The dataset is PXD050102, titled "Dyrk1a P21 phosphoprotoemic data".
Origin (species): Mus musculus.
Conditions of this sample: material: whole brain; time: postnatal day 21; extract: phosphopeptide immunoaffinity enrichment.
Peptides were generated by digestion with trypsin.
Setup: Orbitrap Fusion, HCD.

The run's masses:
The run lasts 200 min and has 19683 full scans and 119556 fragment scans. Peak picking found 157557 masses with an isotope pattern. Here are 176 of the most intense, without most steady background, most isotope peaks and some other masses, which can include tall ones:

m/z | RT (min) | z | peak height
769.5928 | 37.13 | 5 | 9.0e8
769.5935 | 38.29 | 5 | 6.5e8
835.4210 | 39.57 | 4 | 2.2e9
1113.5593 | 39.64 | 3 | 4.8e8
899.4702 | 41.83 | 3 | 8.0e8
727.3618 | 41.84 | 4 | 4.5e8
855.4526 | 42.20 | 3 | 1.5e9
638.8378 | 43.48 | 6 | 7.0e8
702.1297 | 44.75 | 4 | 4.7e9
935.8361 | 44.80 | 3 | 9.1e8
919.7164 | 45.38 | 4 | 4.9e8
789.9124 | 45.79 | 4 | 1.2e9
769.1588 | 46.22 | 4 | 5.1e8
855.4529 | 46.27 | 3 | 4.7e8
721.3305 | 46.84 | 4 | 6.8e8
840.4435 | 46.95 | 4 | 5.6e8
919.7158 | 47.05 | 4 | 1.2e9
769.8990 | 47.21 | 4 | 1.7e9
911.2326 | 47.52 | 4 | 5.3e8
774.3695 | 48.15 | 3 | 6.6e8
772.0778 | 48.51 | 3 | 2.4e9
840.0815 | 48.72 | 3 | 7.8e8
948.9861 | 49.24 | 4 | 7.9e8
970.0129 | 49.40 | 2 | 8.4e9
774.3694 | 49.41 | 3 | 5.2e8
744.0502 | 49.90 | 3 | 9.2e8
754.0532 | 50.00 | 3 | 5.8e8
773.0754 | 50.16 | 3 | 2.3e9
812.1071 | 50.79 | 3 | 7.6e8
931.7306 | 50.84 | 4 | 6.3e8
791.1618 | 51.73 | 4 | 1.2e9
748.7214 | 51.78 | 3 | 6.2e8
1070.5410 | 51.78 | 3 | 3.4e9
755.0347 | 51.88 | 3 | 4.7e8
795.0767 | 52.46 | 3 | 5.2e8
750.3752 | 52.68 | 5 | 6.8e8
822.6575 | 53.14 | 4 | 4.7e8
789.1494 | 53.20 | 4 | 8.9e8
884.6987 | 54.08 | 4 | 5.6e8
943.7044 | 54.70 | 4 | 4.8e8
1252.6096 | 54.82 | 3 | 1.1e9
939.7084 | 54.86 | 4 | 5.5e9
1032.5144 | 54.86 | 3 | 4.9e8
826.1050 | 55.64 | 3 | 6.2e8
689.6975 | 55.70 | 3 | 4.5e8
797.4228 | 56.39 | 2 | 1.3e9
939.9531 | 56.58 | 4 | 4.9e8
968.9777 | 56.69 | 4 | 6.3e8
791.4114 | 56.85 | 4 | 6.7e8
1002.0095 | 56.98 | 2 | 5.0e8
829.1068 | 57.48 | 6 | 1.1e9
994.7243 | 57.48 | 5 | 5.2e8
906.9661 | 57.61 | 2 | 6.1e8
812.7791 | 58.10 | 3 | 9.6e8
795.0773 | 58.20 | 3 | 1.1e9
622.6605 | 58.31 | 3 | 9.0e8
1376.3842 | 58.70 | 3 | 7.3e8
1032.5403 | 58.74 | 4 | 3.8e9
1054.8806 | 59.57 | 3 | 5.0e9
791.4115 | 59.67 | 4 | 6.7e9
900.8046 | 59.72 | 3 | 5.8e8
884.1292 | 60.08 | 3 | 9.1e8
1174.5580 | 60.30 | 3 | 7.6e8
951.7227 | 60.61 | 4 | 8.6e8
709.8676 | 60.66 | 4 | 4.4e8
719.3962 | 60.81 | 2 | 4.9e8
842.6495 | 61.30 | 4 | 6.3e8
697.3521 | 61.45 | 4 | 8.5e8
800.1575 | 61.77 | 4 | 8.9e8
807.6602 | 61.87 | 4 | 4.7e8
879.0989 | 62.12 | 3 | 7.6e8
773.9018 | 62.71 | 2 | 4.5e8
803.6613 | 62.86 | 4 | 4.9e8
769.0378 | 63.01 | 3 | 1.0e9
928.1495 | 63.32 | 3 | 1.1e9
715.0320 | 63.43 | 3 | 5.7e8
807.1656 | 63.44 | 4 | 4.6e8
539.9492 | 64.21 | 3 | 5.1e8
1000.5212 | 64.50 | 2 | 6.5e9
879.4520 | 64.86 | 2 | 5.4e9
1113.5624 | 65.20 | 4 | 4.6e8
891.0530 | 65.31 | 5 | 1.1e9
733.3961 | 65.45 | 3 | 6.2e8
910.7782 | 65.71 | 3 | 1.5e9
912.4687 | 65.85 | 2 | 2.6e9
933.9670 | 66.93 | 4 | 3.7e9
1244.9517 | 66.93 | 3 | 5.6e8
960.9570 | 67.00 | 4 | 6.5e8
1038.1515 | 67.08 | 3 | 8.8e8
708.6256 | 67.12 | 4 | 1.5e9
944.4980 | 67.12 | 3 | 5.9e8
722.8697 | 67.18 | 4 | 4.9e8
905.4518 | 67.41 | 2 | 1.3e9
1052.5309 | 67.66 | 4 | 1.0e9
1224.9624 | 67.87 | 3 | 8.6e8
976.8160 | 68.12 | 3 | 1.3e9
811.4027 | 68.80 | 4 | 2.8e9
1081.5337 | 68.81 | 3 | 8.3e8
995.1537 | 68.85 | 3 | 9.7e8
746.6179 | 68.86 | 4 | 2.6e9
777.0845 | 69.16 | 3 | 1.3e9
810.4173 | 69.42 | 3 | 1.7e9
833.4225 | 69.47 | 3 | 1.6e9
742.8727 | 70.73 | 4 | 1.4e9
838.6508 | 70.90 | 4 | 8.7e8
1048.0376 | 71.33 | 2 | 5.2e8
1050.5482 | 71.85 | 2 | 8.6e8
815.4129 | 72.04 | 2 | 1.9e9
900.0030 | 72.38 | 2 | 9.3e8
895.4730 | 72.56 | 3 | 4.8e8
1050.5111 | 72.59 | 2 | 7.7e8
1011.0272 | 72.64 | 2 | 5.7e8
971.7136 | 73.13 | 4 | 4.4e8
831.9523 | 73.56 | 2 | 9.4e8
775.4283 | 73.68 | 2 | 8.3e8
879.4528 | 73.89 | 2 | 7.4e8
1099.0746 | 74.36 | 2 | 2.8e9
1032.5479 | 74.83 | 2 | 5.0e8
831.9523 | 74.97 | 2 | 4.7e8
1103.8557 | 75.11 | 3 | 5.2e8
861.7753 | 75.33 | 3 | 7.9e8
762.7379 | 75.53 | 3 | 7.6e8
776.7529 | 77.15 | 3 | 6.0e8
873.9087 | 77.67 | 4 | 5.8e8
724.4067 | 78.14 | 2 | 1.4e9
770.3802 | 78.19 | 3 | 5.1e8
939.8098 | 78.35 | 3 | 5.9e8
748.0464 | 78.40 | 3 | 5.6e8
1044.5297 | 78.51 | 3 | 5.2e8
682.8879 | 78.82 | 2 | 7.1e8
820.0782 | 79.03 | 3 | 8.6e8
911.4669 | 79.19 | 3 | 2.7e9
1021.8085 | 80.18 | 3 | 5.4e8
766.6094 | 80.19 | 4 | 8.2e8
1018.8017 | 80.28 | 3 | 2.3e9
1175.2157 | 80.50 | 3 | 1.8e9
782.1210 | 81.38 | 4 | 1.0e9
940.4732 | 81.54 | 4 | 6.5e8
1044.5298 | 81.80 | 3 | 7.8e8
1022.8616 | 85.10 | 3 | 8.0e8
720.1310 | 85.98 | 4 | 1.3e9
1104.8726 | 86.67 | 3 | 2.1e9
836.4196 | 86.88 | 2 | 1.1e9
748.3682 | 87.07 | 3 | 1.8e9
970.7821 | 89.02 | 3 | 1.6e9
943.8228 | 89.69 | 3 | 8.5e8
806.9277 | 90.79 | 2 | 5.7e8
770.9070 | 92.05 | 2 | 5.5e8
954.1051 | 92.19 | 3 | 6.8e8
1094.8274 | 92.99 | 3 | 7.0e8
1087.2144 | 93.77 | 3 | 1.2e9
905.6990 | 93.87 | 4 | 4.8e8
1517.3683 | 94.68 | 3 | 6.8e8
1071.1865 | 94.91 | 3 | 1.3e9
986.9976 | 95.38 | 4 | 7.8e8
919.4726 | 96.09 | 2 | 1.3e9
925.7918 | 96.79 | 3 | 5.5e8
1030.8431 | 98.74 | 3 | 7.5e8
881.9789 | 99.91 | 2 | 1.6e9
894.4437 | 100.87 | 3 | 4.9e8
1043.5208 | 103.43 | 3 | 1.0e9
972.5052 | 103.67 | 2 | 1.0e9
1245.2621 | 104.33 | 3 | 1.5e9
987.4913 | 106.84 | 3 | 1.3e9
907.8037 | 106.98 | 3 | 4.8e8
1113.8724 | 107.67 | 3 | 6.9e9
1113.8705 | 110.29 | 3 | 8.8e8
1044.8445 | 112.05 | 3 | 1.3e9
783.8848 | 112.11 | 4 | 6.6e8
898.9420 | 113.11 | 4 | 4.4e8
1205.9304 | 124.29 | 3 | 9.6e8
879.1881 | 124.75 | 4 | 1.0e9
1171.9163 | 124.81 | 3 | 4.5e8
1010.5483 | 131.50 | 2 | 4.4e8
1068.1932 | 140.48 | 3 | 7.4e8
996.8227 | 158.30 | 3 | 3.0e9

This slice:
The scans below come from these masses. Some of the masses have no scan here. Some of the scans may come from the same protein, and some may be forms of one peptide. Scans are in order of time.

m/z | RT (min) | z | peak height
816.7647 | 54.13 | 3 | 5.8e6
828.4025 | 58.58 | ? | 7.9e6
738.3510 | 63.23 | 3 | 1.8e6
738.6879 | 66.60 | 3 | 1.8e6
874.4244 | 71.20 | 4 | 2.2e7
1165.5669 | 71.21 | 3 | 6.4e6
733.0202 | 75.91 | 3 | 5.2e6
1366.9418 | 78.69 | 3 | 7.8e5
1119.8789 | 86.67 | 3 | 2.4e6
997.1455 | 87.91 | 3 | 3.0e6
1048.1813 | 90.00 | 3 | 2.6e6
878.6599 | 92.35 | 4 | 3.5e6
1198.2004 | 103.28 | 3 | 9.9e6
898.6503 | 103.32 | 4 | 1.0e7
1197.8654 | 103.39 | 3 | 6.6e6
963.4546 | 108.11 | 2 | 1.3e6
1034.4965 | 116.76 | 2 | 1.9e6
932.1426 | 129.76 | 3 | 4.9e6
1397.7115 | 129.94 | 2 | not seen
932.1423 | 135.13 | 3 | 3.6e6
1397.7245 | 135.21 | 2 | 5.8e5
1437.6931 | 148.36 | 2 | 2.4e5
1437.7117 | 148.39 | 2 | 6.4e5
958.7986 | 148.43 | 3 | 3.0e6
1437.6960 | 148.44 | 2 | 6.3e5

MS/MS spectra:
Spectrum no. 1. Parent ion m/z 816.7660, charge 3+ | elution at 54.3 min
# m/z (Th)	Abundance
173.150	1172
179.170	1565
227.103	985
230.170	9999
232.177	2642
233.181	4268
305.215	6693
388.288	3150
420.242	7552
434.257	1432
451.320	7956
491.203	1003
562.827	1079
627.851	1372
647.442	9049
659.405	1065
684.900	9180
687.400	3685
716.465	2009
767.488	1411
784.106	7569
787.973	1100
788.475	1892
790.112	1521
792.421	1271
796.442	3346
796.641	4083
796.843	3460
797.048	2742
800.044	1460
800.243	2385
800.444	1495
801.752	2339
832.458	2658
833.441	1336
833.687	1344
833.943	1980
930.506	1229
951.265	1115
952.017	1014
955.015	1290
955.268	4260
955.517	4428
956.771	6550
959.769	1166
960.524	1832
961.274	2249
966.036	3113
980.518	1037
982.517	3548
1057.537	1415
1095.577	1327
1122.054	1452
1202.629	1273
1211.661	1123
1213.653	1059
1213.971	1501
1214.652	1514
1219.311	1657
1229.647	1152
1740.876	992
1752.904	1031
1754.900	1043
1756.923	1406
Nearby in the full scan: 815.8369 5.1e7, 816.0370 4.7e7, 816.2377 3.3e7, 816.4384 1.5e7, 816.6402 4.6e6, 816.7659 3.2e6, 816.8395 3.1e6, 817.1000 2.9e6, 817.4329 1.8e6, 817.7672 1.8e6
Annotated peaks: {"cleaved tag": 305.215, "b(1)": 420.242, "y(1)": 451.320, "y(9)-NH3^2+": 627.851, "a(4)": 659.405, "y(10)^2+": 684.900, "b(4)": 687.400, "parent-H3PO4^3+": 784.106, "y(13)-H3PO4^2+": 832.458, "y(16)-H3PO4^2+": 966.036, "b(7)-H3PO4": 982.517}
ID: [TMTpro]-DPGLPES[Phospho]PPPGQRPSTK[TMTpro] [90%]
From: Pro-interleukin-16 (Il16, O54824)

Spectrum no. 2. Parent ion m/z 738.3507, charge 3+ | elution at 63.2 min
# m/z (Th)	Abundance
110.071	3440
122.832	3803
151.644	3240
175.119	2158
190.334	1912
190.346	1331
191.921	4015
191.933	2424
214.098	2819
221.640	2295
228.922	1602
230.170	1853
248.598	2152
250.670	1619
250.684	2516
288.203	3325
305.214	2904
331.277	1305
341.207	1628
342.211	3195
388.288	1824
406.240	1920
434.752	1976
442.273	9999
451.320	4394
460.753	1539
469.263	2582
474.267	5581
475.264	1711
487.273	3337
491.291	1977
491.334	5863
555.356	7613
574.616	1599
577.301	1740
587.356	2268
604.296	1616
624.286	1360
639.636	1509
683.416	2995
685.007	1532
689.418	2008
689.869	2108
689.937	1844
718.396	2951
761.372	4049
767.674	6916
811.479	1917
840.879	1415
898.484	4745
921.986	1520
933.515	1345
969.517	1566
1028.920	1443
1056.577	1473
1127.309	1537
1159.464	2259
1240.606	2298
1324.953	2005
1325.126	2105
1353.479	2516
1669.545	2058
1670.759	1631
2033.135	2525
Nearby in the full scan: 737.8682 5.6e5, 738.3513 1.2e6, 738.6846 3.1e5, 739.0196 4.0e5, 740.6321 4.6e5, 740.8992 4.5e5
Annotated peaks: {"Imm-H": 110.071, "y(1)": 175.119, "b(1)^2+": 221.640, "y(2)": 288.203, "cleaved tag": 305.214, "b(3)^2+": 342.211, "b(4)^2+": 406.240, "b(5)^2+": 434.752, "b(1)": 442.273, "b(6)-H3PO4^2+": 469.263, "y(4)": 474.267, "b(2)": 555.356, "b(8)-H3PO4^2+": 577.301, "y(5)": 587.356, "y(11)-H3PO4^2+": 624.286, "b(3)": 683.416, "y(6)": 718.396, "b(4)": 811.479, "y(8)-CH4SO": 898.484}
ID: [TMTpro]-HLQQGS[Phospho]ESPM[Oxidation]MIGELR [55%]; [TMTpro]-HLQQGSES[Phospho]PM[Oxidation]MIGELR [40%]
From: Ubiquitin carboxyl-terminal hydrolase 24 (Usp24, B1AY13)

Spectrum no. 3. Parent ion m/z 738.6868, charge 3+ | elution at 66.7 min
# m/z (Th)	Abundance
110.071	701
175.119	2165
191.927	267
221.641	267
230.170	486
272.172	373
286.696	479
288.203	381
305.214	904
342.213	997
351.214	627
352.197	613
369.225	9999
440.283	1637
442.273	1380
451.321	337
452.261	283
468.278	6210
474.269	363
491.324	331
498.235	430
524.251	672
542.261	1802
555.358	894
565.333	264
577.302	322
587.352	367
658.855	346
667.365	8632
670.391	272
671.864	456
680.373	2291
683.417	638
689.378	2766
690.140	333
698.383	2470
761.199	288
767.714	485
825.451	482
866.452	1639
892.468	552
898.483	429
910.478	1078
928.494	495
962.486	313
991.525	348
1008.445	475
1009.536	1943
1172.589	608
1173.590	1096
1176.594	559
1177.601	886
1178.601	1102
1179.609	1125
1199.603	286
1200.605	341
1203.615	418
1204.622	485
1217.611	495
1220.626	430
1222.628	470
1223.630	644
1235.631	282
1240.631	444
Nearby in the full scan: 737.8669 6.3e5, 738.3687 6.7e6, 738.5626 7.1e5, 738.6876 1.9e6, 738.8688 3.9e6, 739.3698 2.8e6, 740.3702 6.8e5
Annotated peaks: {"Imm-H": 110.071, "y(1)": 175.119, "b(1)^2+": 221.641, "y(2)": 288.203, "cleaved tag": 305.214, "b(3)^2+": 342.213, "b(1)": 442.273, "y(4)": 474.269, "b(2)": 555.358, "b(8)-H3PO4^2+": 577.302, "y(5)": 587.352, "y(6)-CH4SO": 670.391, "b(3)": 683.417, "y(8)-CH4SO": 898.483, "y(8)": 962.486}
ID: [TMTpro]-HLQQGSES[Phospho]PMM[Oxidation]IGELR selected as M+1 [60%]; [TMTpro]-HLQQGS[Phospho]ESPM[Oxidation]MIGELR selected as M+1 [10%]; [TMTpro]-HLQQGS[Phospho]ESPMM[Oxidation]IGELR selected as M+1 [10%]
From: Ubiquitin carboxyl-terminal hydrolase 24 (Usp24, B1AY13), if the peptide is right

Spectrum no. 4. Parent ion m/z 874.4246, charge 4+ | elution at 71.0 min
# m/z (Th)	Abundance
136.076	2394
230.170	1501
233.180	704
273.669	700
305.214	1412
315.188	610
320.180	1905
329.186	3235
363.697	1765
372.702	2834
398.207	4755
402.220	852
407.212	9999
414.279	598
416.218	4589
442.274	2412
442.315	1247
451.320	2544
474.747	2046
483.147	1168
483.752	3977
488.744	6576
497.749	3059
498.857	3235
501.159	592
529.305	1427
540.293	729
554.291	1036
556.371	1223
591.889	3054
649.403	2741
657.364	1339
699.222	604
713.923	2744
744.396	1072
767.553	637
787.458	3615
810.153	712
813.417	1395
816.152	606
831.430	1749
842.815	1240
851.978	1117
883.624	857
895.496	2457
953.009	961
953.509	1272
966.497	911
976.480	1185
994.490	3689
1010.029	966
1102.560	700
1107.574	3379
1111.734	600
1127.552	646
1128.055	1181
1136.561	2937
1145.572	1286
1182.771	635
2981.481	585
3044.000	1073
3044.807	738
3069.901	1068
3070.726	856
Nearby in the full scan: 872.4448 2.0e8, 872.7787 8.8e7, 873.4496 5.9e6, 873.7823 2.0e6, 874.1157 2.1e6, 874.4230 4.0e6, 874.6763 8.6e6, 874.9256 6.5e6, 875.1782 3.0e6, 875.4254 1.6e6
Annotated peaks: {"Imm-Y": 136.076, "cleaved tag": 305.214, "b(3)-H2O^2+": 320.180, "b(3)^2+": 329.186, "b(4)-H2O^2+": 363.697, "b(4)^2+": 372.702, "b(5)-H2O^2+": 407.212, "a(1)": 414.279, "b(5)^2+": 416.218, "b(1)": 442.274, "y(2)^2+": 442.315, "y(1)": 451.320, "internal ISS[Phospho]D": 483.147, "b(6)-H2O^2+": 488.744, "b(6)^2+": 497.749, "y(3)^2+": 498.857, "b(2)": 529.305, "b(7)^2+": 554.291, "y(4)^2+": 556.371, "y(5)^2+": 591.889, "y(6)^2+": 649.403, "b(3)": 657.364, "y(7)^2+": 713.923, "b(4)": 744.396, "y(8)^2+": 787.458, "b(5)-H2O": 813.417, "b(5)": 831.430, "y(9)^2+": 851.978, "y(2)": 883.624, "y(10)^2+": 895.496, "y(11)^2+": 953.009, "y(11)^2+ iso1": 953.509, "a(6)": 966.497, "b(6)-H2O": 976.480, "b(6)": 994.490, "y(12)^2+": 1010.029, "b(7)": 1107.574, "y(4)": 1111.734, "y(15)-H3PO4^2+": 1145.572, "y(5)": 1182.771}
ID: [TMTpro]-HSQSSYISS[Phospho]DNDSEFEDADIK[TMTpro]K[TMTpro] [55%]; [TMTpro]-HSQSSYIS[Phospho]SDNDSEFEDADIK[TMTpro]K[TMTpro] [40%]
From: Serine/threonine-protein kinase WNK2 (Wnk2, Q3UH66)

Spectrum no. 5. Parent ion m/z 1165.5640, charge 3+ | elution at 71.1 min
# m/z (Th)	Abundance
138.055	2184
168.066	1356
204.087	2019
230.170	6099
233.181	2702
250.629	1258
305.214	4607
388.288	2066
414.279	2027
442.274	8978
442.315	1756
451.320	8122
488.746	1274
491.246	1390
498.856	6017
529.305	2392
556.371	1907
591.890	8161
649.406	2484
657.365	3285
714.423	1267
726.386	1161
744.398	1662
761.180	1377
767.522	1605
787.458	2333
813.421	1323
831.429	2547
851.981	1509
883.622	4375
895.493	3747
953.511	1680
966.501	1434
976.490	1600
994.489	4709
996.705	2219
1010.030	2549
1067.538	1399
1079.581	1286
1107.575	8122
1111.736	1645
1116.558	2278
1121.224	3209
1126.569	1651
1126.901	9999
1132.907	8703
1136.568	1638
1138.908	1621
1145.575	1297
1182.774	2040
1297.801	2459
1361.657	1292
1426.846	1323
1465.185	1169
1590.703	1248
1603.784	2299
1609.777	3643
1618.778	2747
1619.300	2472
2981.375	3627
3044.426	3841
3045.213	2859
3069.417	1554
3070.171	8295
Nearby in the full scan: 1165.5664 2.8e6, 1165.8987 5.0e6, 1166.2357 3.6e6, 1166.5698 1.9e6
Annotated peaks: {"cleaved tag": 305.214, "a(1)": 414.279, "b(1)": 442.274, "y(2)^2+": 442.315, "y(1)": 451.320, "b(6)-H2O^2+": 488.746, "y(3)^2+": 498.856, "b(2)": 529.305, "y(4)^2+": 556.371, "y(5)^2+": 591.890, "y(6)^2+": 649.406, "b(3)": 657.365, "b(4)-H2O": 726.386, "b(4)": 744.398, "y(8)^2+": 787.458, "b(5)-H2O": 813.421, "b(5)": 831.429, "y(9)^2+": 851.981, "y(2)": 883.622, "y(10)^2+": 895.493, "a(6)": 966.501, "b(6)-H2O": 976.490, "b(6)": 994.489, "y(3)": 996.705, "y(12)^2+": 1010.030, "y(13)^2+": 1067.538, "a(7)": 1079.581, "b(7)": 1107.575, "y(4)": 1111.736, "parent-H3PO4^3+": 1132.907, "y(15)-H3PO4^2+": 1145.575, "y(5)": 1182.774, "y(6)": 1297.801, "y(7)": 1426.846}
ID: [TMTpro]-HSQSSYISS[Phospho]DNDSEFEDADIK[TMTpro]K[TMTpro] [65%]; [TMTpro]-HSQSSYIS[Phospho]SDNDSEFEDADIK[TMTpro]K[TMTpro] [30%]
From: Serine/threonine-protein kinase WNK2 (Wnk2, Q3UH66)

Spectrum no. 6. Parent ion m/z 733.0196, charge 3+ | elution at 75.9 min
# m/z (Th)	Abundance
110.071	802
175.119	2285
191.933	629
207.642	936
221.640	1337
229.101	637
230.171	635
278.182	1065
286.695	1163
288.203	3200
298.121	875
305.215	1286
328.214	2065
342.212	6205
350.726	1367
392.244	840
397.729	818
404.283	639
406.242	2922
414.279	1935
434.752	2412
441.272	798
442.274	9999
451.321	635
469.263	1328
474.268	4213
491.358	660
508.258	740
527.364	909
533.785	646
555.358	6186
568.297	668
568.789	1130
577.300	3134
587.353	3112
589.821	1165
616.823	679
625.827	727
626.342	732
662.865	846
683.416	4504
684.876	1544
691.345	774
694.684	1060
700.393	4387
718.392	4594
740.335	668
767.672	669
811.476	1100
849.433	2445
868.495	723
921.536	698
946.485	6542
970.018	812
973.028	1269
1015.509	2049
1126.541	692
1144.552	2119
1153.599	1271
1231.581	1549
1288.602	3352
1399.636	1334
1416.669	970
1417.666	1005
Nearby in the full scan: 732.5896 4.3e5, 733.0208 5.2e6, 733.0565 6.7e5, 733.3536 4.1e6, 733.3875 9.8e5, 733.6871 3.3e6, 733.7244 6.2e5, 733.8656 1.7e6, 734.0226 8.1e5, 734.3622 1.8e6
Annotated peaks: {"Imm-H": 110.071, "y(1)": 175.119, "b(1)^2+": 221.640, "internal PM": 229.101, "b(2)^2+": 278.182, "y(2)": 288.203, "cleaved tag": 305.215, "b(3)^2+": 342.212, "b(4)-NH3^2+": 397.729, "b(4)^2+": 406.242, "a(1)": 414.279, "b(5)^2+": 434.752, "b(1)": 442.274, "b(6)-H2O^2+": 469.263, "y(4)": 474.268, "y(9)-H3PO4^2+": 508.258, "a(2)": 527.364, "b(7)-H2O^2+": 533.785, "b(2)": 555.358, "b(8)-H3PO4^2+": 577.300, "y(5)": 587.353, "b(9)-H3PO4^2+": 625.827, "b(3)": 683.416, "b(10)-H3PO4^2+": 691.345, "y(6)": 718.392, "b(10)^2+": 740.335, "b(4)": 811.476, "y(7)": 849.433, "b(5)": 868.495, "y(8)": 946.485, "y(9)-H3PO4": 1015.509, "y(10)-H3PO4": 1144.552, "b(8)-H3PO4": 1153.599, "y(11)-H3PO4": 1231.581, "y(12)-H3PO4": 1288.602, "y(13)-H3PO4": 1416.669, "y(13)-H3PO4 iso1": 1417.666}
ID: [TMTpro]-HLQQGSES[Phospho]PMMIGELR [80%]; [TMTpro]-HLQQGS[Phospho]ESPMMIGELR [20%]
From: Ubiquitin carboxyl-terminal hydrolase 24 (Usp24, B1AY13)

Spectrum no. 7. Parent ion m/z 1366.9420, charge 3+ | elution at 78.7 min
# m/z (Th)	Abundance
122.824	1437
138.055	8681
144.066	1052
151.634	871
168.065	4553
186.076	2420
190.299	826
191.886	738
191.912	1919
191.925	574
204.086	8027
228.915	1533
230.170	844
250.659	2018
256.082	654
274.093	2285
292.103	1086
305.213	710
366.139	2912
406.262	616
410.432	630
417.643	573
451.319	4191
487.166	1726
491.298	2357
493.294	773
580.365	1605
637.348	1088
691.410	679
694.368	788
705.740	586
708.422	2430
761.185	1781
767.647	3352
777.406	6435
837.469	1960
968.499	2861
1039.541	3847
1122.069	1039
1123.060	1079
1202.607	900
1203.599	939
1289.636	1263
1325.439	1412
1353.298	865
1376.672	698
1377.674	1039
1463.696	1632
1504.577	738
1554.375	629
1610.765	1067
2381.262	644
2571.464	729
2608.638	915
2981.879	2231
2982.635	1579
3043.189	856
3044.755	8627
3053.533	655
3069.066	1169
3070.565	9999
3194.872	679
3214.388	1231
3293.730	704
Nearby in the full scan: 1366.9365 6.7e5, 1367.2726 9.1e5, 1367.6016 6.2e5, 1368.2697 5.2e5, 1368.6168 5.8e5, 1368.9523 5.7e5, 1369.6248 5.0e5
Annotated peaks: {"cleaved tag": 305.213, "b(1)": 406.262, "y(1)": 451.319, "b(2)": 493.294, "y(2)": 580.365, "b(4)": 637.348, "b(5)": 694.368, "y(3)": 708.422, "b(6)-H3PO4": 777.406, "y(4)": 837.469, "y(5)": 968.499, "y(6)": 1039.541, "y(7)": 1202.607, "y(8)": 1289.636, "y(9)": 1376.672, "y(9) iso1": 1377.674, "y(10)": 1463.696, "y(11)": 1610.765}
ID: [TMTpro]-TSGSGT[Phospho]PSGSSADSSTSSSSSSSGAFSSSYAMEQEK[TMTpro] [65%]
From: Ubiquitin carboxyl-terminal hydrolase 24 (Usp24, B1AY13), if the peptide is right

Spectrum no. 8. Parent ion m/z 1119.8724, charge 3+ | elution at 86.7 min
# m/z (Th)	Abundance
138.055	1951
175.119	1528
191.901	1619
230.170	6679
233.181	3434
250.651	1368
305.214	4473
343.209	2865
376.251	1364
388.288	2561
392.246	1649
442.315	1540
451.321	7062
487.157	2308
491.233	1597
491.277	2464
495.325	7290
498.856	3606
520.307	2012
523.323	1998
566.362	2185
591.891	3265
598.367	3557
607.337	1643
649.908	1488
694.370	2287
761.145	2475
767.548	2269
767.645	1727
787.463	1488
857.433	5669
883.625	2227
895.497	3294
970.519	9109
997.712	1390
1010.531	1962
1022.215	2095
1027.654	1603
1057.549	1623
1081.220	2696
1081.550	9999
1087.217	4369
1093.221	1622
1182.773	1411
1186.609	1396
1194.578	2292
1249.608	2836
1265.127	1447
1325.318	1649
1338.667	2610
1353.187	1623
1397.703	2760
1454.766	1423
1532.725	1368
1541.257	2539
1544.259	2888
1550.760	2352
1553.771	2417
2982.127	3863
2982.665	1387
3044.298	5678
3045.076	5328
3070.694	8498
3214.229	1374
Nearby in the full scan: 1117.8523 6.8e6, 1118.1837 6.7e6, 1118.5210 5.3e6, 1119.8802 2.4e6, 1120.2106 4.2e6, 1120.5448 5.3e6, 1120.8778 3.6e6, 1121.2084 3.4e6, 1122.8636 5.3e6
Annotated peaks: {"cleaved tag": 305.214, "b(1)": 392.246, "y(2)^2+": 442.315, "y(1)": 451.321, "y(3)^2+": 498.856, "b(2)": 520.307, "y(5)^2+": 591.891, "b(3)": 607.337, "b(4)": 694.370, "y(8)^2+": 787.463, "b(5)": 857.433, "y(2)": 883.625, "y(10)^2+": 895.497, "b(6)": 970.519, "b(7)": 1057.549, "parent-H3PO4^3+": 1087.217, "y(5)": 1182.773}
ID: [TMTpro]-SQSSYISS[Phospho]DNDSEFEDADIK[TMTpro]K[TMTpro] [85%]; [TMTpro]-SQSSYISSDNDS[Phospho]EFEDADIK[TMTpro]K[TMTpro] [10%]
From: Serine/threonine-protein kinase WNK2 (Wnk2, Q3UH66)

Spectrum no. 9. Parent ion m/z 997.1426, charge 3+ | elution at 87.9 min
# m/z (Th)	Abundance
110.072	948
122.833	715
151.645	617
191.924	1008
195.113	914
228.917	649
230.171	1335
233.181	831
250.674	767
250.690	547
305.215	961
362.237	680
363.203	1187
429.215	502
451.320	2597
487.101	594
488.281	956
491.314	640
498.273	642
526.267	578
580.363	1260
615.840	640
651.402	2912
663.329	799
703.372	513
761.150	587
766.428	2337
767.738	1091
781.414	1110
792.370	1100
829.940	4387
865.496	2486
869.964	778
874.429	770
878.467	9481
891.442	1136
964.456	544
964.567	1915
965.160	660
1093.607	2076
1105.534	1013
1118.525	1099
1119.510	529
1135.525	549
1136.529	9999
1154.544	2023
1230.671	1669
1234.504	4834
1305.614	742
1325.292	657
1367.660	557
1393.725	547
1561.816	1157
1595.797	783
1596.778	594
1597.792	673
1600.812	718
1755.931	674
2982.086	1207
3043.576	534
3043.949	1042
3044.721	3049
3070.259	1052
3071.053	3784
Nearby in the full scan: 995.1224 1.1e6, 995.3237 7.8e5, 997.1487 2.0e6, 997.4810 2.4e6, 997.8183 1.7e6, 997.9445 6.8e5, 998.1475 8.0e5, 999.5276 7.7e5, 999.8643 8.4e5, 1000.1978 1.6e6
Annotated peaks: {"Imm-H": 110.072, "internal PP": 195.113, "cleaved tag": 305.215, "b(1)": 362.237, "internal PPPA": 363.203, "internal PPAY": 429.215, "y(1)": 451.320, "b(3)-H3PO4": 488.281, "internal PPPAY": 526.267, "y(2)": 580.363, "y(8)^2+": 615.840, "y(3)": 651.402, "internal PPPAYH": 663.329, "b(6)-H3PO4": 703.372, "y(4)": 766.428, "y(11)^2+": 781.414, "y(12)^2+": 829.940, "y(5)": 865.496, "y(13)-NH3^2+": 869.964, "b(9)-H3PO4": 874.429, "y(13)^2+": 878.467, "b(18)-H3PO4^2+": 964.456, "y(6)": 964.567, "y(7)": 1093.607, "b(11)-H3PO4": 1136.529, "y(8)": 1230.671, "b(11)": 1234.504, "y(23)-H2O^2+": 1305.614, "y(9)": 1393.725, "y(11)": 1561.816, "y(13)": 1755.931}
ID: [TMTpro]-GGS[Phospho]TGGGGGFDPPPAYHEVVDAEK[TMTpro] [85%]; [TMTpro]-GGST[Phospho]GGGGGFDPPPAYHEVVDAEK[TMTpro] [10%]
From: Ubiquitin carboxyl-terminal hydrolase 24 (Usp24, B1AY13)

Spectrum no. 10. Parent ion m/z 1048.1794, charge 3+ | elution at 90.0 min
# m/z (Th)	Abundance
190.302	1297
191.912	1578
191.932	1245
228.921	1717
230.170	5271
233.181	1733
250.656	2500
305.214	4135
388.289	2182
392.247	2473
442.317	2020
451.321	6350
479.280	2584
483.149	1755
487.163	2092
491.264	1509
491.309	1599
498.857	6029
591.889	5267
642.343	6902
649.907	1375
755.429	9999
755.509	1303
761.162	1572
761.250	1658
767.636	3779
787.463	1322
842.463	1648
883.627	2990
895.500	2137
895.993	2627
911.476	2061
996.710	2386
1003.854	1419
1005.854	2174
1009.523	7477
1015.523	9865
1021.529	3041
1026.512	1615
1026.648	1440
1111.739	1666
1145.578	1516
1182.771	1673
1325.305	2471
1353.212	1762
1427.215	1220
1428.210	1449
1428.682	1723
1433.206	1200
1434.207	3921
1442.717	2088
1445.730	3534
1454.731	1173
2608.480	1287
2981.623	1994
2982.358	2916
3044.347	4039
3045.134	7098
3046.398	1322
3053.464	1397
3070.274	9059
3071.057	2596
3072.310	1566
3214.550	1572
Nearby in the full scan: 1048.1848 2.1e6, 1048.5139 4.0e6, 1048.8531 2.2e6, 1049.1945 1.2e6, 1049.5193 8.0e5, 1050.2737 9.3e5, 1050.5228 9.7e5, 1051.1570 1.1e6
Compared with scan 8, the neutral mass is about 215.08 Da lighter. The peaks in common include scan 8's y(1), y(2), y(2)^2+, y(3)^2+, y(5), y(5)^2+, y(8)^2+ and y(10)^2+. Shifted by that mass: that scan's b(4) to 479.280 (b(2) here), b(5) to 642.343 (b(3) here), b(6) to 755.429 (b(4) here), b(7) to 842.463 (b(5) here).
Annotated peaks: {"cleaved tag": 305.214, "b(1)": 392.247, "y(2)^2+": 442.317, "y(1)": 451.321, "b(2)": 479.280, "internal ISS[Phospho]D": 483.149, "y(3)^2+": 498.857, "y(5)^2+": 591.889, "b(3)": 642.343, "b(4)": 755.429, "y(8)^2+": 787.463, "b(5)": 842.463, "y(2)": 883.627, "y(10)^2+": 895.500, "b(6)-H3PO4": 911.476, "y(3)": 996.710, "parent-H3PO4^3+": 1015.523, "b(7)-H3PO4": 1026.512, "y(4)": 1111.739, "y(15)-H3PO4^2+": 1145.578, "y(5)": 1182.771}
ID: [TMTpro]-SSYISS[Phospho]DNDSEFEDADIK[TMTpro]K[TMTpro] [95%]
From: Serine/threonine-protein kinase WNK2 (Wnk2, Q3UH66)

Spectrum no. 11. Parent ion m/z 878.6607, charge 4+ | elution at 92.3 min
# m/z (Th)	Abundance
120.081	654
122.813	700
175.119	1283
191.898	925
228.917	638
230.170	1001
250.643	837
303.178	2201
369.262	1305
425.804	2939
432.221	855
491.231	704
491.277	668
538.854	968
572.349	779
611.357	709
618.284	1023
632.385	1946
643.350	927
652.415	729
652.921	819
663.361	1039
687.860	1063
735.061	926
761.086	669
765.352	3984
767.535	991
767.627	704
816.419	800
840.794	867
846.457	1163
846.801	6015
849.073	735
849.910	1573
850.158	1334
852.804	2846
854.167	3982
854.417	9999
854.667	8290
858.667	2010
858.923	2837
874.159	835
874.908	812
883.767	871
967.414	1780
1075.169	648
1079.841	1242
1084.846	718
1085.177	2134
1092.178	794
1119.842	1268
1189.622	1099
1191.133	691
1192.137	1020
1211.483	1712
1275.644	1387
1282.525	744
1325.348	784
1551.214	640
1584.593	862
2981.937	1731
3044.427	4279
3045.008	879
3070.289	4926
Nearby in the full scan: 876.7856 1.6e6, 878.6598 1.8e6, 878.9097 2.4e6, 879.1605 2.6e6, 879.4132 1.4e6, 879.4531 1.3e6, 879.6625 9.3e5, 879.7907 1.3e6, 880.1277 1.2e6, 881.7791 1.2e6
Annotated peaks: {"Imm-F": 120.081, "y(1)": 175.119, "y(2)": 303.178, "b(1)^2+": 369.262, "b(2)^2+": 425.804, "y(3)": 432.221, "b(4)^2+": 538.854, "y(5)": 618.284, "b(10)^3+": 643.350, "b(6)^2+": 652.415, "b(6)^2+ iso1": 652.921, "y(6)": 765.352, "b(15)^3+": 849.073, "parent-H3PO4^4+": 854.167, "parent-H3PO4^4+ iso1": 854.417, "parent-H3PO4^4+ iso2": 854.667, "parent-H2O^4+": 874.159, "y(8)": 967.414, "y(10)": 1211.483, "y(21)-H3PO4^2+": 1282.525, "y(13)": 1584.593}
ID: [TMTpro]-K[TMTpro]LPELNWRS[Phospho]DEEDEDSDFGEEQR [99%]
From: Glycerol-3-phosphate acyltransferase 1, mitochondrial (Gpam, Q61586)

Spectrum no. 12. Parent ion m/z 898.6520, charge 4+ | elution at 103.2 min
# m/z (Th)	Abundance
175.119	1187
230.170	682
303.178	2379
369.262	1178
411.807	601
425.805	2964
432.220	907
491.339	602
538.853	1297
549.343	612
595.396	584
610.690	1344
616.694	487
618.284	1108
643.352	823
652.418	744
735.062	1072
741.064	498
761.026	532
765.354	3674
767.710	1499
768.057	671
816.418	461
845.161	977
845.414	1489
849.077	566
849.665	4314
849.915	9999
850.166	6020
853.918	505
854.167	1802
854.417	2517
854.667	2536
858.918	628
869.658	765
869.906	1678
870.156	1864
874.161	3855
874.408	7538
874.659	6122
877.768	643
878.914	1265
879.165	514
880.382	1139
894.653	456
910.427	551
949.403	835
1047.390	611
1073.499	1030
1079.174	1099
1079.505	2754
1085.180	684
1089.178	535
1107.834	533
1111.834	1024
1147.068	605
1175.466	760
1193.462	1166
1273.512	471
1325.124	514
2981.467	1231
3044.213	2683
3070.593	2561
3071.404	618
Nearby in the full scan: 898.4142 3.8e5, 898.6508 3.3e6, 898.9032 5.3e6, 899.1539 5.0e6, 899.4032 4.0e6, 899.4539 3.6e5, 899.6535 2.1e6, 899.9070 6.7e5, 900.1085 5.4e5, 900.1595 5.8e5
Relative to scan 11, this peptide measures about 79.97 Da heavier. The peaks in common include scan 11's b(6)^2+, b(10)^3+, b(15)^3+, y(1), y(2), y(3), y(5) and y(6). Moved by the same mass: scan 11's y(8) to 1047.390.
Annotated peaks: {"y(1)": 175.119, "y(2)": 303.178, "b(1)^2+": 369.262, "b(2)^2+": 425.805, "y(3)": 432.220, "b(4)^2+": 538.853, "b(8)^3+": 549.343, "b(5)^2+": 595.396, "y(5)": 618.284, "b(10)^3+": 643.352, "b(6)^2+": 652.418, "y(6)": 765.354, "b(13)^3+": 767.710, "b(15)^3+": 849.077, "parent-H3PO4^4+": 874.161, "parent-H3PO4^4+ iso1": 874.408, "parent-H3PO4^4+ iso2": 874.659, "y(7)": 880.382, "y(8)-H3PO4": 949.403, "y(8)": 1047.390, "y(10)-H3PO4": 1193.462}
ID: [TMTpro]-K[TMTpro]LPELNWRS[Phospho]DEEDEDS[Phospho]DFGEEQR [99%]
From: Glycerol-3-phosphate acyltransferase 1, mitochondrial (Gpam, Q61586)

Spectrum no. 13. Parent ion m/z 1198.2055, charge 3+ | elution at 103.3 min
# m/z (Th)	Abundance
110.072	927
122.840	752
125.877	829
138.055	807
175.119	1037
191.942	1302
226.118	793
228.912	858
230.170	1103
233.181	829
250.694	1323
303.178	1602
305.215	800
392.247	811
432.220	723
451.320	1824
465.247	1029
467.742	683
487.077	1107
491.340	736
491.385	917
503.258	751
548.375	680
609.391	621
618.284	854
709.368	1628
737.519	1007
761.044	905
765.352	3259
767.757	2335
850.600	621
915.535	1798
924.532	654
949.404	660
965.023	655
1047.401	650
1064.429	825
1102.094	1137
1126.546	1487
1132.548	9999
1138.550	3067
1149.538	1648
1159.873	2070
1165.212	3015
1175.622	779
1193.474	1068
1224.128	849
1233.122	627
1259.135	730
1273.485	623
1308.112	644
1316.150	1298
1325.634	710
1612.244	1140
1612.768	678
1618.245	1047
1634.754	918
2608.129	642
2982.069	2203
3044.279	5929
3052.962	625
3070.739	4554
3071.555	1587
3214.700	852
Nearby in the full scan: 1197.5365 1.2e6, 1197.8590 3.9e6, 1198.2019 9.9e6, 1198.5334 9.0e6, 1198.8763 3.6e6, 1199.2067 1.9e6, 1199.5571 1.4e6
Annotated peaks: {"y(1)": 175.119, "y(2)": 303.178, "cleaved tag": 305.215, "y(3)": 432.220, "y(5)": 618.284, "b(1)": 737.519, "y(6)": 765.352, "b(2)": 850.600, "b(10)-H3PO4^2+": 915.535, "y(8)-H3PO4": 949.404, "y(9)-H3PO4": 1064.429, "b(13)-H3PO4^2+": 1102.094, "parent-H3PO4^3+": 1165.212, "y(10)-H3PO4": 1193.474, "b(15)-H3PO4^2+": 1224.128}
ID: [TMTpro]-K[TMTpro]LPELNWRS[Phospho]DEEDEDS[Phospho]DFGEEQR selected as M+1 [99%]
From: Glycerol-3-phosphate acyltransferase 1, mitochondrial (Gpam, Q61586)

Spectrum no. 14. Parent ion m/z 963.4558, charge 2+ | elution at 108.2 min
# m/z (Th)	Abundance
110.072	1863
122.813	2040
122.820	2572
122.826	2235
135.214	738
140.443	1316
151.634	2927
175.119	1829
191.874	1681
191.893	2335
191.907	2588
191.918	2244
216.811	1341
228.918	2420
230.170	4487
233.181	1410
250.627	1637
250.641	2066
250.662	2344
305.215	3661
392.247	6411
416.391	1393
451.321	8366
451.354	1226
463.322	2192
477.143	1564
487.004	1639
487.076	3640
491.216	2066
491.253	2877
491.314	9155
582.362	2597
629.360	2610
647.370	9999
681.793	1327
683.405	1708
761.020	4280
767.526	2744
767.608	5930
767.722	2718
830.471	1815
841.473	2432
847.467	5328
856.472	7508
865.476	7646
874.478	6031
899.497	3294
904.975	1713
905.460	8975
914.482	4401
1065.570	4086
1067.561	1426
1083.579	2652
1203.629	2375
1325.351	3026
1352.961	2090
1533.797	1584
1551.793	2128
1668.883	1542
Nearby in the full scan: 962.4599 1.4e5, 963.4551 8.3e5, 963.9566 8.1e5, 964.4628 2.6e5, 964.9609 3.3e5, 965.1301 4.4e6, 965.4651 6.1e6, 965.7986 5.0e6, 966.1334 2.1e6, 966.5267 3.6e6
Annotated peaks: {"cleaved tag": 305.215, "b(1)": 392.247, "y(1)": 451.321, "a(2)": 463.322, "b(2)": 491.314, "y(2)": 582.362, "b(4)-H3PO4": 647.370, "y(3)": 683.405, "y(4)": 830.471, "y(5)-H3PO4": 899.497, "y(7)-H3PO4": 1083.579}
ID: [TMTpro]-SVSS[Phospho]PSS[Phospho]FTMK[TMTpro] [80%]; [TMTpro]-SVS[Phospho]SPSS[Phospho]FTMK[TMTpro] [10%]; [TMTpro]-SVSS[Phospho]PS[Phospho]SFTMK[TMTpro] [5%]
From: Receptor-type tyrosine-protein phosphatase mu (Ptprm, P28828)

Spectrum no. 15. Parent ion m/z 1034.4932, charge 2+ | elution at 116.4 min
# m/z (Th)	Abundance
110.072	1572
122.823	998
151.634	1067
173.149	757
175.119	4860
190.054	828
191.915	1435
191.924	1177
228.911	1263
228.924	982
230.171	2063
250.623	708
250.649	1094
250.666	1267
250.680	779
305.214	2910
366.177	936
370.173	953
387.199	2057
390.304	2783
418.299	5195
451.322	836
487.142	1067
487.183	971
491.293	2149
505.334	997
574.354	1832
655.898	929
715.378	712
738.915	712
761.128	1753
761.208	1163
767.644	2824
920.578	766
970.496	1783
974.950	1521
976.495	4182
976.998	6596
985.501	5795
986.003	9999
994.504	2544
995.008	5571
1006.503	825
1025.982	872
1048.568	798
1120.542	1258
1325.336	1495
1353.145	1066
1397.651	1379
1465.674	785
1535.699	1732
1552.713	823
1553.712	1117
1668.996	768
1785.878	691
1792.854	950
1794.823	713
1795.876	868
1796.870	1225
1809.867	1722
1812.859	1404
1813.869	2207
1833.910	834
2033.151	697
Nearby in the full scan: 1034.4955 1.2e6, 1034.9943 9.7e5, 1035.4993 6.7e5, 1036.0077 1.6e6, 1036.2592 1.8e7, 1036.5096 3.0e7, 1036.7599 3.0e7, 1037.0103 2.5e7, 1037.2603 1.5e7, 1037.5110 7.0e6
Annotated peaks: {"y(1)": 175.119, "cleaved tag": 305.214, "y(3)-NH3": 370.173, "y(3)": 387.199, "a(1)": 390.304, "b(1)": 418.299, "b(2)": 505.334, "b(3)-H3PO4": 574.354, "y(6)": 715.378, "parent-H3PO4^2+": 985.501, "parent-H3PO4^2+ iso1": 986.003, "y(9)": 1006.503, "parent-NH3^2+": 1025.982, "y(10)": 1120.542, "y(13)-H3PO4": 1465.674, "y(14)-H3PO4": 1552.713, "y(14)-H3PO4 iso1": 1553.712, "b(14)-H3PO4": 1795.876, "b(14)-H3PO4 iso1": 1796.870}
ID: [TMTpro]-ISS[Phospho]FENFGSSQLPDR [99%]
From: Pro-interleukin-16 (Il16, O54824)

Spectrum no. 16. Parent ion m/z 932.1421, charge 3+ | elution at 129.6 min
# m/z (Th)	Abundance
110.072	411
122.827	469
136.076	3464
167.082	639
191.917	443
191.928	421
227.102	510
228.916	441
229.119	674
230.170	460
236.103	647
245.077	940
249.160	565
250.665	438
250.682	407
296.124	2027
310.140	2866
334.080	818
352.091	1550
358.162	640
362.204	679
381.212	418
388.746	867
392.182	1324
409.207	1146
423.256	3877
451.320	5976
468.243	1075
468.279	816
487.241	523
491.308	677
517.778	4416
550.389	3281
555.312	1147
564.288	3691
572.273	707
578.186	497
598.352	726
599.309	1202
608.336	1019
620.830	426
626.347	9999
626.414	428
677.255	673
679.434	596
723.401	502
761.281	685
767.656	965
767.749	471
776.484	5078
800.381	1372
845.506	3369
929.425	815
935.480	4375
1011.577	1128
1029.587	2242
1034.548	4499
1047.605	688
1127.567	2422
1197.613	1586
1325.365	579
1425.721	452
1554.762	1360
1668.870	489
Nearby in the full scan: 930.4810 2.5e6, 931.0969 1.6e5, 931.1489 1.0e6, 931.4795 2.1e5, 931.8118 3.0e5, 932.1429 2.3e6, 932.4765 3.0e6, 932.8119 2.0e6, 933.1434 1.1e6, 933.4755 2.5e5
Annotated peaks: {"Imm-Y": 136.076, "internal PE": 227.102, "internal LD": 229.119, "internal DE": 245.077, "internal PPD": 310.140, "internal PSS[Phospho]-H2O": 334.080, "internal PSS[Phospho]": 352.091, "internal LDE": 358.162, "y(4)^2+": 388.746, "internal YLD": 392.182, "internal PPDV": 409.207, "y(5)-H3PO4^2+": 423.256, "y(1)": 451.320, "b(1)": 468.279, "y(2)": 550.389, "b(2)": 555.312, "y(7)^2+": 564.288, "internal PPDVY": 572.273, "internal PSS[Phospho]PE": 578.186, "a(3)": 598.352, "b(3)-H2O": 608.336, "y(8)^2+": 620.830, "b(3)": 626.347, "internal PSS[Phospho]PEV": 677.255, "y(3)": 679.434, "b(4)": 723.401, "y(4)": 776.484, "y(5)-H3PO4": 845.506, "b(6)": 935.480, "y(7)-H3PO4": 1029.587, "b(7)": 1034.548, "y(7)": 1127.567, "b(8)": 1197.613, "b(10)": 1425.721, "b(11)": 1554.762}
ID: [TMTpro]-YSAPPDVYLDEIPSS[Phospho]PEVK[TMTpro] [95%]
From: Serine/threonine-protein kinase WNK2 (Wnk2, Q3UH66)

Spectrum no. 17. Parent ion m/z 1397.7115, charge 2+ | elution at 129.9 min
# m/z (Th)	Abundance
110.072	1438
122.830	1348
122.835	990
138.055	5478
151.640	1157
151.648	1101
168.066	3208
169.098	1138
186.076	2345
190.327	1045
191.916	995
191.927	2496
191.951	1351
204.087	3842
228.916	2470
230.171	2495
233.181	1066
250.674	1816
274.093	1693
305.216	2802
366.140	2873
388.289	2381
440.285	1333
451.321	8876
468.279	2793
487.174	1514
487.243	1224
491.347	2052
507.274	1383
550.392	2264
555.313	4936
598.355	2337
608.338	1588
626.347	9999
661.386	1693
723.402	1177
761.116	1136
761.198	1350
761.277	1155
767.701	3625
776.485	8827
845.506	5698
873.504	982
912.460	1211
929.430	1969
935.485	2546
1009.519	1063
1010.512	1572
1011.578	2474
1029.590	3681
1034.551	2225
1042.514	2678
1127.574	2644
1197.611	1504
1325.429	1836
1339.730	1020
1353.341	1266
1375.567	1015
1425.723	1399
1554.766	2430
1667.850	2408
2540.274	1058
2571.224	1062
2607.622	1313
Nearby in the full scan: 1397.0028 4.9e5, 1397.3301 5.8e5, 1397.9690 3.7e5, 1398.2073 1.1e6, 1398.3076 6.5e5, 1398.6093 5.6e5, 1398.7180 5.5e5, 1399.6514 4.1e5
Same neutral mass as scan 16, at another charge and at about the same time. Recurring here: scan 16's b(7), b(8), b(10), b(11), y(1), y(2), y(4) and y(7).
Annotated peaks: {"internal AP": 169.098, "cleaved tag": 305.216, "a(1)": 440.285, "y(1)": 451.321, "b(1)": 468.279, "y(2)": 550.392, "b(2)": 555.313, "a(3)": 598.355, "b(3)-H2O": 608.338, "b(3)": 626.347, "b(4)": 723.402, "y(4)": 776.485, "y(5)-H3PO4": 845.506, "b(6)": 935.485, "y(7)-H3PO4": 1029.590, "b(7)": 1034.551, "y(7)": 1127.574, "b(8)": 1197.611, "b(10)": 1425.723, "b(11)": 1554.766, "b(12)": 1667.850}
ID: [TMTpro]-YSAPPDVYLDEIPSS[Phospho]PEVK[TMTpro] [95%]
From: Serine/threonine-protein kinase WNK2 (Wnk2, Q3UH66)

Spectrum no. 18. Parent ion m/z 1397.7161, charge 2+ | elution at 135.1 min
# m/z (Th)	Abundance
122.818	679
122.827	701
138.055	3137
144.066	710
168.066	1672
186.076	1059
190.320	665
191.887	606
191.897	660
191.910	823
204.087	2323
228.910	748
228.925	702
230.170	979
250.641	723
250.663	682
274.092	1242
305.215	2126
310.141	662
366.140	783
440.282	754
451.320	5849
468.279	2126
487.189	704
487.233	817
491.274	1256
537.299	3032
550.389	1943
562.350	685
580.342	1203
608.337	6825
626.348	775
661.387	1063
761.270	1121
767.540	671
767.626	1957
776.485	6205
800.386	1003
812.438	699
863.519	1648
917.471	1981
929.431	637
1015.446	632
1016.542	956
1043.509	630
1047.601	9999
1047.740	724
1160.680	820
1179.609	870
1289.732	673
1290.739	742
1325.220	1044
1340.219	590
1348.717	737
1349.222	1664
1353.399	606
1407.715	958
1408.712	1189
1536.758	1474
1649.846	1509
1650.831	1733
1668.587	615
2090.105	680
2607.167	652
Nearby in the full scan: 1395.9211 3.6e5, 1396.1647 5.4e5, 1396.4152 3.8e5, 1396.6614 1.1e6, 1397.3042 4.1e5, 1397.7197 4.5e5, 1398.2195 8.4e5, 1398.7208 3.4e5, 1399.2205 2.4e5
Same precursor as scan 17, but 5 min later. A modification may sit on another residue here, which would move the fragments between the two sites. The peaks in common include that scan's b(1), y(1), y(2) and y(4).
Annotated peaks: {"cleaved tag": 305.215, "internal PPD": 310.141, "a(1)": 440.282, "y(1)": 451.320, "b(1)": 468.279, "b(2)-H3PO4": 537.299, "y(2)": 550.389, "b(3)-H3PO4": 608.337, "y(4)": 776.485, "y(5)": 863.519, "b(6)-H3PO4": 917.471, "b(6)": 1015.446, "b(7)-H3PO4": 1016.542, "y(7)": 1047.601, "y(8)": 1160.680, "b(8)-H3PO4": 1179.609, "y(9)": 1289.732, "y(9) iso1": 1290.739, "parent-H3PO4^2+": 1348.717, "parent-H3PO4^2+ iso1": 1349.222, "b(10)-H3PO4": 1407.715, "b(10)-H3PO4 iso1": 1408.712, "b(11)-H3PO4": 1536.758, "b(12)-H3PO4": 1649.846}
ID: [TMTpro]-YS[Phospho]APPDVYLDEIPSSPEVK[TMTpro] [99%]
From: Serine/threonine-protein kinase WNK2 (Wnk2, Q3UH66)

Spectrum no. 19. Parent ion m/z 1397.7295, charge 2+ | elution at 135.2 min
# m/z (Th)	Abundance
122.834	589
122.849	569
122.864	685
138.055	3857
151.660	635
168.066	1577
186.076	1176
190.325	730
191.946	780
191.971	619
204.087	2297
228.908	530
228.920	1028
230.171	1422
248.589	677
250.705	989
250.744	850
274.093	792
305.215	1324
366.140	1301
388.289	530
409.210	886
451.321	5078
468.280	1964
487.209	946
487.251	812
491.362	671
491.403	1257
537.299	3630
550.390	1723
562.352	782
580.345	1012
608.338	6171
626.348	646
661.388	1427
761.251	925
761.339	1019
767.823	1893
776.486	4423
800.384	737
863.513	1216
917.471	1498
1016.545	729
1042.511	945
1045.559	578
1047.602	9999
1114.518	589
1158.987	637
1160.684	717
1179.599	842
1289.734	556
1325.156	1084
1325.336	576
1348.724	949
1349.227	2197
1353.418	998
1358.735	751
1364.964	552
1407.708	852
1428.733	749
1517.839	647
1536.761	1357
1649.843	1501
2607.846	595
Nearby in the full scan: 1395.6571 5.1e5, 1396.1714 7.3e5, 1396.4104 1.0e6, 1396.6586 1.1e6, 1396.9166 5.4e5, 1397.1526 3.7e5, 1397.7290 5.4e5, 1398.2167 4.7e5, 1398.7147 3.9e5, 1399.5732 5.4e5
The same precursor as scan 18 and at about the same time. Shared peaks include scan 18's b(1), y(1), y(2), y(4), y(5), y(7), y(8) and y(9).
Annotated peaks: {"cleaved tag": 305.215, "internal PPDV": 409.210, "y(1)": 451.321, "b(1)": 468.280, "b(2)-H3PO4": 537.299, "y(2)": 550.390, "b(3)-H3PO4": 608.338, "y(4)": 776.486, "y(5)": 863.513, "b(6)-H3PO4": 917.471, "b(7)-H3PO4": 1016.545, "y(7)": 1047.602, "b(7)": 1114.518, "y(8)": 1160.684, "b(8)-H3PO4": 1179.599, "y(9)": 1289.734, "parent-H3PO4^2+": 1348.724, "parent-H3PO4^2+ iso1": 1349.227, "b(10)-H3PO4": 1407.708, "y(11)": 1517.839, "b(11)-H3PO4": 1536.761, "b(12)-H3PO4": 1649.843}
ID: [TMTpro]-YS[Phospho]APPDVYLDEIPSSPEVK[TMTpro] [90%]
From: Serine/threonine-protein kinase WNK2 (Wnk2, Q3UH66)

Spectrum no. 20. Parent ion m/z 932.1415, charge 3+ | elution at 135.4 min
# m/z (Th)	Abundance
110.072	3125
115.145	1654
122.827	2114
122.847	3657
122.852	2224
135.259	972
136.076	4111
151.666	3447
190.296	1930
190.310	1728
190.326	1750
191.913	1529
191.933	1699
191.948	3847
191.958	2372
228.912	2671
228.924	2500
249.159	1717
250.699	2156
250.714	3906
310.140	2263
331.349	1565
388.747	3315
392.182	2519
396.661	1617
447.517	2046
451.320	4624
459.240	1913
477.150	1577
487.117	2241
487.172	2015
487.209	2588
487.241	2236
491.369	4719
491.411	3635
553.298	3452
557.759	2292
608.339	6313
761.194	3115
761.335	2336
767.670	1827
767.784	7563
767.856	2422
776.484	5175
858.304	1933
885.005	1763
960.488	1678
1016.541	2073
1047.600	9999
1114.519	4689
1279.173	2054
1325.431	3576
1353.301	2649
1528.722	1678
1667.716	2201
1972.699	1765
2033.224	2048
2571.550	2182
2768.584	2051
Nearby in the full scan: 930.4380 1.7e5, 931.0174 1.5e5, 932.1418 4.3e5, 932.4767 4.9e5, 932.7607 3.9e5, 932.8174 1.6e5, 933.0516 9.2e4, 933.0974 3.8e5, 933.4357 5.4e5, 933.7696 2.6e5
The same precursor as scan 16, but 6 min later. A modification may sit on another residue here, which would move the fragments between the two sites. The peaks in common include that scan's y(1), y(4) and y(4)^2+.
Annotated peaks: {"Imm-Y": 136.076, "internal PPD": 310.140, "y(4)^2+": 388.747, "internal YLD": 392.182, "y(1)": 451.320, "b(3)-H3PO4": 608.339, "y(4)": 776.484, "b(7)-H3PO4": 1016.541, "y(7)": 1047.600, "b(7)": 1114.519}
ID: [TMTpro]-YS[Phospho]APPDVYLDEIPSSPEVK[TMTpro] [90%]
From: Serine/threonine-protein kinase WNK2 (Wnk2, Q3UH66)

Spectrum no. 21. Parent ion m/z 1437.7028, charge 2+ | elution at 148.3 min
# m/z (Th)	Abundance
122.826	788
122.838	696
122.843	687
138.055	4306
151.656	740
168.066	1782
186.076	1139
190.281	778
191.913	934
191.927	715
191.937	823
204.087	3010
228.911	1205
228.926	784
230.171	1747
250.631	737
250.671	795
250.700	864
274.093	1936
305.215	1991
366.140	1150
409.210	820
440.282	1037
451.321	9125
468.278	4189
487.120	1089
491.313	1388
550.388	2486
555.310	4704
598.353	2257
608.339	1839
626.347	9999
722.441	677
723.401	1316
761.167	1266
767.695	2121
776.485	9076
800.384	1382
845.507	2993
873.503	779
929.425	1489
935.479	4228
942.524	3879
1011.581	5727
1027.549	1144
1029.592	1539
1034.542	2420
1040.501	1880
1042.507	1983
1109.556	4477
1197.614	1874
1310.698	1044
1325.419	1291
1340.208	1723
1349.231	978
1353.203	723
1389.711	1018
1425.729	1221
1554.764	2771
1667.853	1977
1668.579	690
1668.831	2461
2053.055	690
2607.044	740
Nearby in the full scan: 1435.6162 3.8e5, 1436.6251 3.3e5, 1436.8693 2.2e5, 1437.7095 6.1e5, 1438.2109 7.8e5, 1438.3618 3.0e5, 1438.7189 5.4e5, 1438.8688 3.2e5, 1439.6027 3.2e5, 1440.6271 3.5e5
Against scan 19, this peptide measures about 79.95 Da heavier. The peaks in common include scan 19's b(1), y(1), y(2) and y(4).
Annotated peaks: {"cleaved tag": 305.215, "internal PPDV": 409.210, "a(1)": 440.282, "y(1)": 451.321, "b(1)": 468.278, "y(2)": 550.388, "b(2)": 555.310, "a(3)": 598.353, "b(3)-H2O": 608.339, "b(3)": 626.347, "b(4)": 723.401, "y(4)": 776.485, "y(5)-H3PO4": 845.507, "b(6)": 935.479, "b(7)": 1034.542, "y(7)-H3PO4": 1109.556, "b(8)": 1197.614, "b(9)": 1310.698, "b(10)": 1425.729, "b(11)": 1554.764, "b(12)": 1667.853}
ID: [TMTpro]-YSAPPDVYLDEIPS[Phospho]S[Phospho]PEVK[TMTpro] [99%]
From: Serine/threonine-protein kinase WNK2 (Wnk2, Q3UH66)

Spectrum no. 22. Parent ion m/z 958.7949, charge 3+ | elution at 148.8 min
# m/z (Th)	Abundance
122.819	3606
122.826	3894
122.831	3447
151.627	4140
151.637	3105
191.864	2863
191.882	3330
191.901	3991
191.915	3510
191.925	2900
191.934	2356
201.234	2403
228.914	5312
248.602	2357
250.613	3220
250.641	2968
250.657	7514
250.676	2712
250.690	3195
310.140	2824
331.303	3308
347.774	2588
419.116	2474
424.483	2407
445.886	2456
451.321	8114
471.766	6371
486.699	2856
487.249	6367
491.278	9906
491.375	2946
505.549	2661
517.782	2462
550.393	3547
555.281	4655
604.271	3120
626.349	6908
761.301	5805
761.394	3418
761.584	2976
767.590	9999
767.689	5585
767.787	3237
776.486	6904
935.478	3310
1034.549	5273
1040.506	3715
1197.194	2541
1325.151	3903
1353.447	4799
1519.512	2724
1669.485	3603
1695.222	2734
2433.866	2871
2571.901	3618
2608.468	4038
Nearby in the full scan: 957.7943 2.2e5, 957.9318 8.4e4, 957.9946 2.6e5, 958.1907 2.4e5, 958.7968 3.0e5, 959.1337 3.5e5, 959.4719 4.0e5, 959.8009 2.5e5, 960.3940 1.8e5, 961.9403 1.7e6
Same neutral mass as scan 21, in a different charge state and at about the same time. Shared peaks include scan 21's b(3), b(6), b(7), y(1), y(2) and y(4).
Annotated peaks: {"y(1)": 451.321, "y(2)": 550.393, "y(7)-H3PO4^2+": 555.281, "y(7)^2+": 604.271, "b(3)": 626.349, "y(4)": 776.486, "b(6)": 935.478, "b(7)": 1034.549}
ID: [TMTpro]-YSAPPDVYLDEIPS[Phospho]S[Phospho]PEVK[TMTpro] [90%]
From: Serine/threonine-protein kinase WNK2 (Wnk2, Q3UH66)

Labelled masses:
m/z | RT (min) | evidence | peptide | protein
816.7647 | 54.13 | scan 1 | [TMTpro]-DPGLPES[Phospho]PPPGQRPSTK[TMTpro] | Il16
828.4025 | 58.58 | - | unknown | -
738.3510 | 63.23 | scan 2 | [TMTpro]-HLQQGS[Phospho]ESPM[Oxidation]MIGELR (site uncertain) | Usp24
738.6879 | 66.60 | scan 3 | [TMTpro]-HLQQGSES[Phospho]PMM[Oxidation]IGELR selected as M+1 (uncertain) | Usp24, if the peptide is right
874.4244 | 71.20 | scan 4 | [TMTpro]-HSQSSYISS[Phospho]DNDSEFEDADIK[TMTpro]K[TMTpro] (site uncertain) | Wnk2
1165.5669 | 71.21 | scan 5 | [TMTpro]-HSQSSYISS[Phospho]DNDSEFEDADIK[TMTpro]K[TMTpro] (site uncertain) | Wnk2
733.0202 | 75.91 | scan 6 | [TMTpro]-HLQQGSES[Phospho]PMMIGELR (site uncertain) | Usp24
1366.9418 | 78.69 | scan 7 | [TMTpro]-TSGSGT[Phospho]PSGSSADSSTSSSSSSSGAFSSSYAMEQEK[TMTpro] (uncertain) | Usp24, if the peptide is right
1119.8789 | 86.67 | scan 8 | [TMTpro]-SQSSYISS[Phospho]DNDSEFEDADIK[TMTpro]K[TMTpro] (site uncertain) | Wnk2
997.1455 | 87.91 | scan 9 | [TMTpro]-GGS[Phospho]TGGGGGFDPPPAYHEVVDAEK[TMTpro] (site uncertain) | Usp24
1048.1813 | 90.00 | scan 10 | [TMTpro]-SSYISS[Phospho]DNDSEFEDADIK[TMTpro]K[TMTpro] | Wnk2
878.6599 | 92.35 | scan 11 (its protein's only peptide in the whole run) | [TMTpro]-K[TMTpro]LPELNWRS[Phospho]DEEDEDSDFGEEQR | Gpam (rests on one peptide)
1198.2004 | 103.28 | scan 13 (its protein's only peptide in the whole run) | [TMTpro]-K[TMTpro]LPELNWRS[Phospho]DEEDEDS[Phospho]DFGEEQR selected as M+1 | Gpam (rests on one peptide)
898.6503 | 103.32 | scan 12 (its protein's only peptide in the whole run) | [TMTpro]-K[TMTpro]LPELNWRS[Phospho]DEEDEDS[Phospho]DFGEEQR | Gpam (rests on one peptide)
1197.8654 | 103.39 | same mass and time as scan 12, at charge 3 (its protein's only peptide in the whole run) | [TMTpro]-K[TMTpro]LPELNWRS[Phospho]DEEDEDS[Phospho]DFGEEQR | Gpam (rests on one peptide)
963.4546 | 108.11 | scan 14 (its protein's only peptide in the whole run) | [TMTpro]-SVSS[Phospho]PSS[Phospho]FTMK[TMTpro] (site uncertain) | Ptprm (rests on one peptide)
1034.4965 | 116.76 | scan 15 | [TMTpro]-ISS[Phospho]FENFGSSQLPDR | Il16
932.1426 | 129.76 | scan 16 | [TMTpro]-YSAPPDVYLDEIPSS[Phospho]PEVK[TMTpro] | Wnk2
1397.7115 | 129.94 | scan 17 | [TMTpro]-YSAPPDVYLDEIPSS[Phospho]PEVK[TMTpro] | Wnk2
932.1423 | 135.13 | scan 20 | [TMTpro]-YS[Phospho]APPDVYLDEIPSSPEVK[TMTpro] | Wnk2
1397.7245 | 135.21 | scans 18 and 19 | [TMTpro]-YS[Phospho]APPDVYLDEIPSSPEVK[TMTpro] | Wnk2
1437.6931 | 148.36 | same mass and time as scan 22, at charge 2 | [TMTpro]-YSAPPDVYLDEIPS[Phospho]S[Phospho]PEVK[TMTpro] | Wnk2
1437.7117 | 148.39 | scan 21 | [TMTpro]-YSAPPDVYLDEIPS[Phospho]S[Phospho]PEVK[TMTpro] | Wnk2
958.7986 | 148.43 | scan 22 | [TMTpro]-YSAPPDVYLDEIPS[Phospho]S[Phospho]PEVK[TMTpro] | Wnk2
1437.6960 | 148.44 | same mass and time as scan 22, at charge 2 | [TMTpro]-YSAPPDVYLDEIPS[Phospho]S[Phospho]PEVK[TMTpro] | Wnk2

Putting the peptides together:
- Scans 1 and 15: 2 peptides of Pro-interleukin-16 (Il16, O54824). These scans cover residues 837-851 and 911-927 of its 1322 residues.
- Scans 2, 6 and 9: 2 peptides of Ubiquitin carboxyl-terminal hydrolase 24 (Usp24, B1AY13). These scans cover residues 83-106 and 2594-2609 of its 2617 residues. Scans 3 and 7 may belong here too.
- Scans 4, 5, 8, 10, 16, 17, 18, 19, 20, 21 and 22: 4 peptides of Serine/threonine-protein kinase WNK2 (Wnk2, Q3UH66). These scans cover residues 1712-1730 and 1819-1840 of its 2149 residues.